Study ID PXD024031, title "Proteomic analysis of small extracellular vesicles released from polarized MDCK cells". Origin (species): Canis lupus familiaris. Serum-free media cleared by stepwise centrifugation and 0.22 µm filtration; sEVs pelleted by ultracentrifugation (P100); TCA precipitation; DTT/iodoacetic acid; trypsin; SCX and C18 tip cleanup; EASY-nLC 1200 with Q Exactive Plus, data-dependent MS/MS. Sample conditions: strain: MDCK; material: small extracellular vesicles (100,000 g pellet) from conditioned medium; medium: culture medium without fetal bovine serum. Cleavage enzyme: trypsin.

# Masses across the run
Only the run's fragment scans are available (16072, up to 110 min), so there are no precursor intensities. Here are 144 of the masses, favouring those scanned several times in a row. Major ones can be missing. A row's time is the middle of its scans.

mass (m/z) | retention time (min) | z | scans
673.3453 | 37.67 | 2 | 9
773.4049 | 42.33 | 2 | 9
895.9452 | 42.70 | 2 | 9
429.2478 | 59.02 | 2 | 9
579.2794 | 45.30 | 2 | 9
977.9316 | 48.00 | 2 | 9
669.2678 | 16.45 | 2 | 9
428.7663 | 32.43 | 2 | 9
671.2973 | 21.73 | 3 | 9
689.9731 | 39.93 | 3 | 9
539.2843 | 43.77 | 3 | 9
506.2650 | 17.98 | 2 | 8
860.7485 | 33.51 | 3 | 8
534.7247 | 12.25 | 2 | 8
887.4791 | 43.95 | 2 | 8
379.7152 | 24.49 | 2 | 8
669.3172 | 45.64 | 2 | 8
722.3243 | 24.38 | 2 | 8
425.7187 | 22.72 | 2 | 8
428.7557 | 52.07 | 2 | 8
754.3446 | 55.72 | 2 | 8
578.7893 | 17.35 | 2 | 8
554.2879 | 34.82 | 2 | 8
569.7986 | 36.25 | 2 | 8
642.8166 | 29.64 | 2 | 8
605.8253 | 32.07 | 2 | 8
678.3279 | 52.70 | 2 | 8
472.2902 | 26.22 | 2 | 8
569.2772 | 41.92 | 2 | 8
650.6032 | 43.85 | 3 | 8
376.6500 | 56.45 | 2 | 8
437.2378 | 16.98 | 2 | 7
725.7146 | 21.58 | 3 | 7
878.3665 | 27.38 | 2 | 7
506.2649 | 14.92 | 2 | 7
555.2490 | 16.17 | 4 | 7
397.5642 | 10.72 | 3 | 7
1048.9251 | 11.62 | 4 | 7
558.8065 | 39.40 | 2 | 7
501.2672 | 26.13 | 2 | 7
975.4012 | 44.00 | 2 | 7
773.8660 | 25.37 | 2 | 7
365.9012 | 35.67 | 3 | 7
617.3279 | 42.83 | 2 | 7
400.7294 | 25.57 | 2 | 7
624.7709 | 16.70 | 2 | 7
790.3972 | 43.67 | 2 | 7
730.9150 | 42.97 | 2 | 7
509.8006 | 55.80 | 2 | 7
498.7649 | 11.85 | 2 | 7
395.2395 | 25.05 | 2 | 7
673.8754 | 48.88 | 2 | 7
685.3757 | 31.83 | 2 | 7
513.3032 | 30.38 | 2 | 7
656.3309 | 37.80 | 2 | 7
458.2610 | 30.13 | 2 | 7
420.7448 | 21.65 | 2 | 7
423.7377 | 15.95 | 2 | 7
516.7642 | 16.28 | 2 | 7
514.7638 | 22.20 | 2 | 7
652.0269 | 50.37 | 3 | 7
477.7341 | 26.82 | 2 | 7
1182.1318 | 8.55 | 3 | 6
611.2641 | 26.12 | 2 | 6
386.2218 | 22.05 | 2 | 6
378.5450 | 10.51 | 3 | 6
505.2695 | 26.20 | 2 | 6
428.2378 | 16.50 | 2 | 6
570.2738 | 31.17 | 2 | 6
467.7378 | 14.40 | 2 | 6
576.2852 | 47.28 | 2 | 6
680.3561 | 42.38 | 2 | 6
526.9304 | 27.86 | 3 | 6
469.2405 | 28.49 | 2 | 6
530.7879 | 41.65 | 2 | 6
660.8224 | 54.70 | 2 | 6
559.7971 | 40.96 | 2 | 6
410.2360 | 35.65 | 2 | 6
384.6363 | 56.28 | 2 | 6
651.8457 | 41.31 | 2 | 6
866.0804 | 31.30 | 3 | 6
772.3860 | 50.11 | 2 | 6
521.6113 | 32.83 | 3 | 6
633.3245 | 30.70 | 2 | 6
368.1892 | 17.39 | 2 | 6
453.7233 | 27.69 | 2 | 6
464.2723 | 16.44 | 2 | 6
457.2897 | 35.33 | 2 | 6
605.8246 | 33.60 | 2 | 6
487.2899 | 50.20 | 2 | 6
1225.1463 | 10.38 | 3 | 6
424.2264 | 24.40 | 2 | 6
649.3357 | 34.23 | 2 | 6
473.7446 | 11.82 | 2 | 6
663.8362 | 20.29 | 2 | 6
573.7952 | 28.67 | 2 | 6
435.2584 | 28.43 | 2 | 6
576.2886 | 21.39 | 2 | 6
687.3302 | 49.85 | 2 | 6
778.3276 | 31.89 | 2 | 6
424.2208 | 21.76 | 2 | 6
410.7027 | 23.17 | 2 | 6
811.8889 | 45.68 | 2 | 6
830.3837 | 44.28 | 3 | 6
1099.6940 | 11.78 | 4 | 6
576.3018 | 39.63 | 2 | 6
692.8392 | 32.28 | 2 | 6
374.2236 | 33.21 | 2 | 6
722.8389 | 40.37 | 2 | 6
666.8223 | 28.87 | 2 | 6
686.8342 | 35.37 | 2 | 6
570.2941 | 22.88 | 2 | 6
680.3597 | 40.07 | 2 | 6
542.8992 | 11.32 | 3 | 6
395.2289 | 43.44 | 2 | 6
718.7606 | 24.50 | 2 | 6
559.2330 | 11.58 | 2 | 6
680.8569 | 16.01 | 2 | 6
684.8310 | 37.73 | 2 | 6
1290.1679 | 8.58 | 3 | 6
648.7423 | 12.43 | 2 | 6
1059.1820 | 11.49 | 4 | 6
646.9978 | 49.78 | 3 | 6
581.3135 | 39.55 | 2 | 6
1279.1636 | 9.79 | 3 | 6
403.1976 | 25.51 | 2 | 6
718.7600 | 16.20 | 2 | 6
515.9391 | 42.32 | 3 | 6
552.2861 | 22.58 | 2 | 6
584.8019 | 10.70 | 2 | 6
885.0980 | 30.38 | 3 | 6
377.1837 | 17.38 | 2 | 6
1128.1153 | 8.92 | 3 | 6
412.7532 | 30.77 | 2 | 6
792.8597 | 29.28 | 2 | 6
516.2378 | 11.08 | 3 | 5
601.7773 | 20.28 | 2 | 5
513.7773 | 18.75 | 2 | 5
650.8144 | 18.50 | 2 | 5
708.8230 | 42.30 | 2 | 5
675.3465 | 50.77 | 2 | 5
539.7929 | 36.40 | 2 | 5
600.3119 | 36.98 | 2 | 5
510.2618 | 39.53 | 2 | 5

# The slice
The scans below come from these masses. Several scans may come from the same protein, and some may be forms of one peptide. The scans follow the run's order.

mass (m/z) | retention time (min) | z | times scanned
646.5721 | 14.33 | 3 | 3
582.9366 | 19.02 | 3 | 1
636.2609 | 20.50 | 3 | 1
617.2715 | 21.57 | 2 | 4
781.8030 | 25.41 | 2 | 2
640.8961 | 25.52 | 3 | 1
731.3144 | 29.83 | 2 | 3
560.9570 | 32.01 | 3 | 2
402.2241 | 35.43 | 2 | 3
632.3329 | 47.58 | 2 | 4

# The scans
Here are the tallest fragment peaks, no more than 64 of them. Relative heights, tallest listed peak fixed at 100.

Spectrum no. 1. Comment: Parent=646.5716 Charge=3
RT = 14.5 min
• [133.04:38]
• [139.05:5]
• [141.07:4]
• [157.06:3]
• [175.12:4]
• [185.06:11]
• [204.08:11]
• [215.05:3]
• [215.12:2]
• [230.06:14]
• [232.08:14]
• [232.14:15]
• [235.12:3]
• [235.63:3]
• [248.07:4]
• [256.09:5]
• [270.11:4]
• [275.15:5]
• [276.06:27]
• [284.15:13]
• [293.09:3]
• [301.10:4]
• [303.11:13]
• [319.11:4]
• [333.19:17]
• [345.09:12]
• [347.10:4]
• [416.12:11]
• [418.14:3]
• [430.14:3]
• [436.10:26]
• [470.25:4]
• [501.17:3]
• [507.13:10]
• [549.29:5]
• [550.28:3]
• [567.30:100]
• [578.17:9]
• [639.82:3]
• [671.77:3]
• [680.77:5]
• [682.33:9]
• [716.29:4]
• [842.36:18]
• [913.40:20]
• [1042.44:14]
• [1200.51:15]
Peptide matches:
1) C(cam)DC(cam)AAC(cam)GTEAC(cam)DPHTGR | 99%
Assigned peaks:
• [133.04:38] = a1+
• [139.05:5] = ?
• [141.07:4] = ?
• [157.06:3] = ?
• [175.12:4] = y1+
• [185.06:11] = ?
• [204.08:11] = C(cam)A-CO internal
• [215.05:3] = ?
• [215.12:2] = y2-NH3+
• [230.06:14] = ?
• [232.08:14] = C(cam)A internal
• [232.14:15] = y2+
• [235.12:3] = PH internal
• [235.63:3] = y4++
• [248.07:4] = a2+
• [256.09:5] = ?
• [270.11:4] = ?
• [275.15:5] = y5-H2O++
• [276.06:27] = b2+
• [284.15:13] = y5++
• [293.09:3] = ?
• [301.10:4] = C(cam)GT-H2O internal
• [303.11:13] = C(cam)AA internal
• [319.11:4] = C(cam)GT internal
• [333.19:17] = y3+
• [345.09:12] = ?
• [347.10:4] = DC(cam)A internal
• [416.12:11] = ?
• [418.14:3] = DC(cam)AA internal
• [430.14:3] = ?
• [436.10:26] = b3+
• [470.25:4] = y4+
• [501.17:3] = ?
• [507.13:10] = b4+
• [549.29:5] = y5-H2O+
• [550.28:3] = y5-NH3+
• [567.30:100] = y5+
• [578.17:9] = b5+
• [639.82:3] = ?
• [671.77:3] = y12-H2O++
• [680.77:5] = y12++
• [682.33:9] = y6+
• [716.29:4] = y13++
• [842.36:18] = y7+
• [913.40:20] = y8+
• [1042.44:14] = y9+
• [1200.51:15] = y11+

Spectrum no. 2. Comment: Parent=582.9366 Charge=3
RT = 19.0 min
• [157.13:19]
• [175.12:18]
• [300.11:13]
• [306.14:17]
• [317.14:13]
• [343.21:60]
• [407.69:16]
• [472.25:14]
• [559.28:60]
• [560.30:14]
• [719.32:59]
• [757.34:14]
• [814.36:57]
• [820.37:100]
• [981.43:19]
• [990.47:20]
Peptide matches:
1) C(cam)RPNTQGLTC(cam)SEPAR | 99%
Assigned peaks:
• [157.13:19] = ?
• [175.12:18] = y1+
• [300.11:13] = b2-NH3+
• [306.14:17] = b5-H2O++
• [317.14:13] = b2+
• [343.21:60] = y3+
• [407.69:16] = b7++
• [472.25:14] = y4+
• [559.28:60] = y5+
• [560.30:14] = ?
• [719.32:59] = y6+
• [757.34:14] = b6+
• [814.36:57] = b7+
• [820.37:100] = y7+
• [981.43:19] = ?
• [990.47:20] = y9+

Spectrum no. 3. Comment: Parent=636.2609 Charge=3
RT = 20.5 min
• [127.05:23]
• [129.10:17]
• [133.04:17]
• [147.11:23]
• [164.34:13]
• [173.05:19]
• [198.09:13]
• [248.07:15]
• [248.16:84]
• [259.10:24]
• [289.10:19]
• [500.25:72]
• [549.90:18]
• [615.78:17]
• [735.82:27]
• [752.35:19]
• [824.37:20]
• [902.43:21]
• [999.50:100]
Peptide matches:
1) GDSC(cam)QEC(cam)APGYYRDTK | 90%
Assigned peaks:
• [127.05:23] = ?
• [129.10:17] = y1-H2O+
• [133.04:17] = immonium C(cam)
• [147.11:23] = y1+
• [164.34:13] = ?
• [173.05:19] = b2+
• [198.09:13] = ?
• [248.07:15] = SC(cam) internal
• [248.16:84] = y2+
• [259.10:24] = ?
• [289.10:19] = C(cam)Q internal
• [500.25:72] = y8++
• [549.90:18] = ?
• [615.78:17] = y10++
• [735.82:27] = y12-NH3++
• [752.35:19] = ?
• [824.37:20] = ?
• [902.43:21] = y7+
• [999.50:100] = y8+

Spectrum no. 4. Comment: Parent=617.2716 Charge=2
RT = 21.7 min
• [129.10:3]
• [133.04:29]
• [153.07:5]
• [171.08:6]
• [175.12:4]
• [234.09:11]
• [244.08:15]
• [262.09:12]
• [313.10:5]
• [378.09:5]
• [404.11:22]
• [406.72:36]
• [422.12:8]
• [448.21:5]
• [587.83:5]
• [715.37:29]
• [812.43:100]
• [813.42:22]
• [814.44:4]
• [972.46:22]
Peptide matches:
1) C(cam)TC(cam)PPGLSGER | 99%
Assigned peaks:
• [129.10:3] = ?
• [133.04:29] = a1+
• [153.07:5] = ?
• [171.08:6] = ?
• [175.12:4] = y1+
• [234.09:11] = a2+
• [244.08:15] = b2-H2O+
• [262.09:12] = b2+
• [313.10:5] = ?
• [378.09:5] = ?
• [404.11:22] = b3-H2O+
• [406.72:36] = y8++
• [422.12:8] = b3+
• [448.21:5] = y4+
• [587.83:5] = ?
• [715.37:29] = y7+
• [812.43:100] = y8+
• [813.42:22] = ?
• [814.44:4] = ?
• [972.46:22] = y9+

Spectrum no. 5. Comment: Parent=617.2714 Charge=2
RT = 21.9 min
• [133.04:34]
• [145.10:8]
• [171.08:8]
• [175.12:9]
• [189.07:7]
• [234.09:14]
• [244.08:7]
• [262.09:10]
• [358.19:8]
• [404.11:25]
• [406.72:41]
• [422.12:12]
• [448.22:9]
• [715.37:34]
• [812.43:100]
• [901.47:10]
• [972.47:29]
Same precursor as scan 4 and at about the same time. The peaks in common include scan 4's b2+, b3+, y1+, y4+, y7+, y8+, y8++ and y9+.
Peptide matches:
1) C(cam)TC(cam)PPGLSGER | 99%
Assigned peaks:
• [133.04:34] = a1+
• [145.10:8] = ?
• [171.08:8] = ?
• [175.12:9] = y1+
• [189.07:7] = ?
• [234.09:14] = a2+
• [244.08:7] = b2-H2O+
• [262.09:10] = b2+
• [358.19:8] = y7++
• [404.11:25] = b3-H2O+
• [406.72:41] = y8++
• [422.12:12] = b3+
• [448.22:9] = y4+
• [715.37:34] = y7+
• [812.43:100] = y8+
• [901.47:10] = ?
• [972.47:29] = y9+

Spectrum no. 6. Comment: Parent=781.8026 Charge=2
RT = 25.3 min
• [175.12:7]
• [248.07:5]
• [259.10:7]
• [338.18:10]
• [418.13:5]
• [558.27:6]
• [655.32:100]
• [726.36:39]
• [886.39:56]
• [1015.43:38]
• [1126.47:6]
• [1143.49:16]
Peptide matches:
1) GDSC(cam)QEC(cam)APGYYR | 99%
Assigned peaks:
• [175.12:7] = y1+
• [248.07:5] = SC(cam) internal
• [259.10:7] = ?
• [338.18:10] = y2+
• [418.13:5] = ?
• [558.27:6] = y4+
• [655.32:100] = y5+
• [726.36:39] = y6+
• [886.39:56] = y7+
• [1015.43:38] = y8+
• [1126.47:6] = ?
• [1143.49:16] = y9+

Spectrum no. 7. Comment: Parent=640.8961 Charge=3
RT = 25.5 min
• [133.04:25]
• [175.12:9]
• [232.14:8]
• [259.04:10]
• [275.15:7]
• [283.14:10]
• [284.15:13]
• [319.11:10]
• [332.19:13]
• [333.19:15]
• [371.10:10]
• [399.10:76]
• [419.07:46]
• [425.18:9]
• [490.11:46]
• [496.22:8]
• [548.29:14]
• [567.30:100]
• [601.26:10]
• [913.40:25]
Relative to scan 1, the neutral mass is about 17.03 Da lighter. Recurring here: that scan's y1+, y2+, y3+, y5+, y5++ and y8+. Moved by the same mass: that scan's b2+ to 259.04, b3+ to 419.07, b4+ to 490.11.
Peptide matches:
1) C(pyrocam)DC(cam)AAC(cam)GTEAC(cam)DPHTGR | 75%
Assigned peaks:
• [133.04:25] = immonium C(cam)
• [175.12:9] = y1+
• [232.14:8] = y2+
• [259.04:10] = b2+
• [275.15:7] = y5-H2O++
• [283.14:10] = ?
• [284.15:13] = y5++
• [319.11:10] = C(cam)GT internal
• [332.19:13] = ?
• [333.19:15] = y3+
• [371.10:10] = ?
• [399.10:76] = ?
• [419.07:46] = b3+
• [425.18:9] = ?
• [490.11:46] = b4+
• [496.22:8] = ?
• [548.29:14] = ?
• [567.30:100] = y5+
• [601.26:10] = ?
• [913.40:25] = y8+

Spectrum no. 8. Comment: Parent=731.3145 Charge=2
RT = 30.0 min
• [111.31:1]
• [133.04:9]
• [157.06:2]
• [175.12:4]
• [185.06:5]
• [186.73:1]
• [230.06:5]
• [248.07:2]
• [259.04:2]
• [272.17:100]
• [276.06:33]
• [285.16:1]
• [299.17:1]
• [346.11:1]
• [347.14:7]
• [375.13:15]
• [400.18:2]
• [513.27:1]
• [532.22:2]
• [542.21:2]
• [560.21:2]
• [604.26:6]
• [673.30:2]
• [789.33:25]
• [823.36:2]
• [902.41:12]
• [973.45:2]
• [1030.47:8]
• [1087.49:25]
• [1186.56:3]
Peptide matches:
1) C(cam)DVGGALGQGC(cam)DPR | 99%
Assigned peaks:
• [111.31:1] = ?
• [133.04:9] = a1+
• [157.06:2] = ?
• [175.12:4] = y1+
• [185.06:5] = ?
• [186.73:1] = ?
• [230.06:5] = ?
• [248.07:2] = a2+
• [259.04:2] = ?
• [272.17:100] = y2+
• [276.06:33] = b2+
• [285.16:1] = VGGA internal
• [299.17:1] = LGQ internal
• [346.11:1] = QGC(cam) internal
• [347.14:7] = a3+
• [375.13:15] = b3+
• [400.18:2] = ?
• [513.27:1] = ?
• [532.22:2] = a6+
• [542.21:2] = b6-H2O+
• [560.21:2] = b6+
• [604.26:6] = y5+
• [673.30:2] = b7+
• [789.33:25] = y7+
• [823.36:2] = ?
• [902.41:12] = y8+
• [973.45:2] = y9+
• [1030.47:8] = y10+
• [1087.49:25] = y11+
• [1186.56:3] = y12+

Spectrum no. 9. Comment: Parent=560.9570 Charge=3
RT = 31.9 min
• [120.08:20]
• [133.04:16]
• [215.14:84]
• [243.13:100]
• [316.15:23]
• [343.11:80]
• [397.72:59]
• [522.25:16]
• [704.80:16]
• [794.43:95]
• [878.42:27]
Peptide matches:
1) LELEEATTPQGHTVR | 60%
Assigned peaks:
• [120.08:20] = ?
• [133.04:16] = ?
• [215.14:84] = a2+
• [243.13:100] = b2+
• [316.15:23] = ?
• [343.11:80] = ?
• [397.72:59] = y7++
• [522.25:16] = ?
• [704.80:16] = ?
• [794.43:95] = y7+
• [878.42:27] = ?

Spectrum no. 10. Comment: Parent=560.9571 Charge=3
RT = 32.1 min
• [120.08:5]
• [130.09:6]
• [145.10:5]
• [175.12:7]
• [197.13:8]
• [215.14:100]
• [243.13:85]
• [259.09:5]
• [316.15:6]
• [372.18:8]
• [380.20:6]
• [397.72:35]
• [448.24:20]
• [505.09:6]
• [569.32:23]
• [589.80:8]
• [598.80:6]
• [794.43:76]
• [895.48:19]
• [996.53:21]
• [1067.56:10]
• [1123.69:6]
Peptide matches:
1) LELEEATTPQGHTVR | 99%
Assigned peaks:
• [120.08:5] = ?
• [130.09:6] = ?
• [145.10:5] = ?
• [175.12:7] = y1+
• [197.13:8] = ?
• [215.14:100] = a2+
• [243.13:85] = b2+
• [259.09:5] = EE internal
• [316.15:6] = ?
• [372.18:8] = ELE internal
• [380.20:6] = ?
• [397.72:35] = y7++
• [448.24:20] = y8++
• [505.09:6] = ?
• [569.32:23] = y5+
• [589.80:8] = y11-H2O++
• [598.80:6] = y11++
• [794.43:76] = y7+
• [895.48:19] = y8+
• [996.53:21] = y9+
• [1067.56:10] = y10+
• [1123.69:6] = ?

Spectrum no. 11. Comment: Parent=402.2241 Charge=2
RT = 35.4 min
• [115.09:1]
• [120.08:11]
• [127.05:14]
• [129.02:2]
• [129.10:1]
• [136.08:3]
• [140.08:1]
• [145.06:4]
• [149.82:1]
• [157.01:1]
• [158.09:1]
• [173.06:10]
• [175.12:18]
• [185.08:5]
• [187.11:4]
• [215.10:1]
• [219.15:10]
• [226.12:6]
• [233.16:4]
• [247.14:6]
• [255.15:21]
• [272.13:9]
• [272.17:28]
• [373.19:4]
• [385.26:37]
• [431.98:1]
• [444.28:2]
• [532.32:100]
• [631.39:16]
Peptide matches:
1) GDVFIPR | 99%
Assigned peaks:
• [115.09:1] = ?
• [120.08:11] = immonium F
• [127.05:14] = ?
• [129.02:2] = ?
• [129.10:1] = ?
• [136.08:3] = ?
• [140.08:1] = ?
• [145.06:4] = a2+
• [149.82:1] = ?
• [157.01:1] = ?
• [158.09:1] = y1-NH3+
• [173.06:10] = b2+
• [175.12:18] = y1+
• [185.08:5] = ?
• [187.11:4] = DV-CO internal
• [215.10:1] = DV internal
• [219.15:10] = VF-CO internal
• [226.12:6] = ?
• [233.16:4] = ?
• [247.14:6] = VF internal
• [255.15:21] = y2-NH3+
• [272.13:9] = b3+
• [272.17:28] = y2+
• [373.19:4] = ?
• [385.26:37] = y3+
• [431.98:1] = ?
• [444.28:2] = ?
• [532.32:100] = y4+
• [631.39:16] = y5+

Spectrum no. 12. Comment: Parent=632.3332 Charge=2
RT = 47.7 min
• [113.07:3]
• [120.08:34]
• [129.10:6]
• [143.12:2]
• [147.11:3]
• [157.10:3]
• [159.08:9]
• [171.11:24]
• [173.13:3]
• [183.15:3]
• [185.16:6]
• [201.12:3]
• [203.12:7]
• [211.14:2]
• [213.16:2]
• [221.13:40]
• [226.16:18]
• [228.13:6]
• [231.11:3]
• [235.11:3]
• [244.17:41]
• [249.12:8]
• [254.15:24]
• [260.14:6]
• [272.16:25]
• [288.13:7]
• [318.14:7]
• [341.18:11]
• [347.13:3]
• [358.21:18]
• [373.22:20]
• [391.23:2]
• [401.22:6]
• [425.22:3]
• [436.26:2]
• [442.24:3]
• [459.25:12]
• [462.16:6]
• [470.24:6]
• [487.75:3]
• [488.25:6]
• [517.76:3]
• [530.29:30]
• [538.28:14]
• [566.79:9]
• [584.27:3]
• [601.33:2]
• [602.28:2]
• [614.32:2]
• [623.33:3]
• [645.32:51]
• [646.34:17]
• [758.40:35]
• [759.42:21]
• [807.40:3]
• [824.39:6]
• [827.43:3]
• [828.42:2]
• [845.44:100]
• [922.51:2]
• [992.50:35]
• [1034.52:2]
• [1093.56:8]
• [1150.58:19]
Peptide matches:
1) LGTFSLDATNPK | 99%
Assigned peaks:
• [113.07:3] = ?
• [120.08:34] = immonium F
• [129.10:6] = y1-H2O+
• [143.12:2] = a2+
• [147.11:3] = y1+
• [157.10:3] = ?
• [159.08:9] = GT internal
• [171.11:24] = b2+
• [173.13:3] = SL-CO internal
• [183.15:3] = ?
• [185.16:6] = ?
• [201.12:3] = SL internal
• [203.12:7] = ?
• [211.14:2] = ?
• [213.16:2] = ?
• [221.13:40] = TF-CO internal
• [226.16:18] = y2-H2O+
• [228.13:6] = ?
• [231.11:3] = TF-H2O internal
• [235.11:3] = FS internal
• [244.17:41] = y2+
• [249.12:8] = TF internal
• [254.15:24] = b3-H2O+
• [260.14:6] = ?
• [272.16:25] = b3+
• [288.13:7] = ?
• [318.14:7] = ?
• [341.18:11] = y3-NH3+
• [347.13:3] = ?
• [358.21:18] = y3+
• [373.22:20] = ?
• [391.23:2] = ?
• [401.22:6] = b4-H2O+
• [425.22:3] = ?
• [436.26:2] = ?
• [442.24:3] = ?
• [459.25:12] = y4+
• [462.16:6] = ?
• [470.24:6] = ?
• [487.75:3] = y9-H2O++
• [488.25:6] = b5-H2O+
• [517.76:3] = ?
• [530.29:30] = y5+
• [538.28:14] = y10-H2O++
• [566.79:9] = y11-H2O++
• [584.27:3] = ?
• [601.33:2] = b6-H2O+
• [602.28:2] = ?
• [614.32:2] = ?
• [623.33:3] = precursor-H2O++
• [645.32:51] = y6+
• [646.34:17] = ?
• [758.40:35] = y7+
• [759.42:21] = ?
• [807.40:3] = ?
• [824.39:6] = ?
• [827.43:3] = y8-H2O+
• [828.42:2] = ?
• [845.44:100] = y8+
• [922.51:2] = ?
• [992.50:35] = y9+
• [1034.52:2] = ?
• [1093.56:8] = y10+
• [1150.58:19] = y11+

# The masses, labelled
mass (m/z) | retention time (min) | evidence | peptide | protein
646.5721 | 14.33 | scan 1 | C(cam)DC(cam)AAC(cam)GTEAC(cam)DPHTGR | LAMA5
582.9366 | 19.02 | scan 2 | C(cam)RPNTQGLTC(cam)SEPAR | LAMA5
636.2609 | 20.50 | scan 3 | GDSC(cam)QEC(cam)APGYYRDTK | LAMA5
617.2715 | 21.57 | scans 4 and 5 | C(cam)TC(cam)PPGLSGER | LAMA5
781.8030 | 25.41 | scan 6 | GDSC(cam)QEC(cam)APGYYR | LAMA5
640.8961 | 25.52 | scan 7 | C(pyrocam)DC(cam)AAC(cam)GTEAC(cam)DPHTGR (uncertain) | LAMA5, if the peptide is right
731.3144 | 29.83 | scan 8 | C(cam)DVGGALGQGC(cam)DPR | LAMA5
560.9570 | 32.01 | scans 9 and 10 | LELEEATTPQGHTVR | LAMA5
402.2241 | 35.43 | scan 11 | GDVFIPR | LAMA5
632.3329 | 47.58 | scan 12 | LGTFSLDATNPK | LAMA5

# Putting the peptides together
- Scans 1, 2, 3, 4, 5, 6, 8, 10, 11 and 12: 9 peptides of Laminin subunit alpha-5 (LAMA5, A0A8C0Z4K3). These scans cover residues 666-679, 685-699, 711-725, 1447-1458, 1596-1602, 1712-1727, 1897-1913 and 2005-2015 of its 3608 residues. Scans 7 and 9 may belong here too.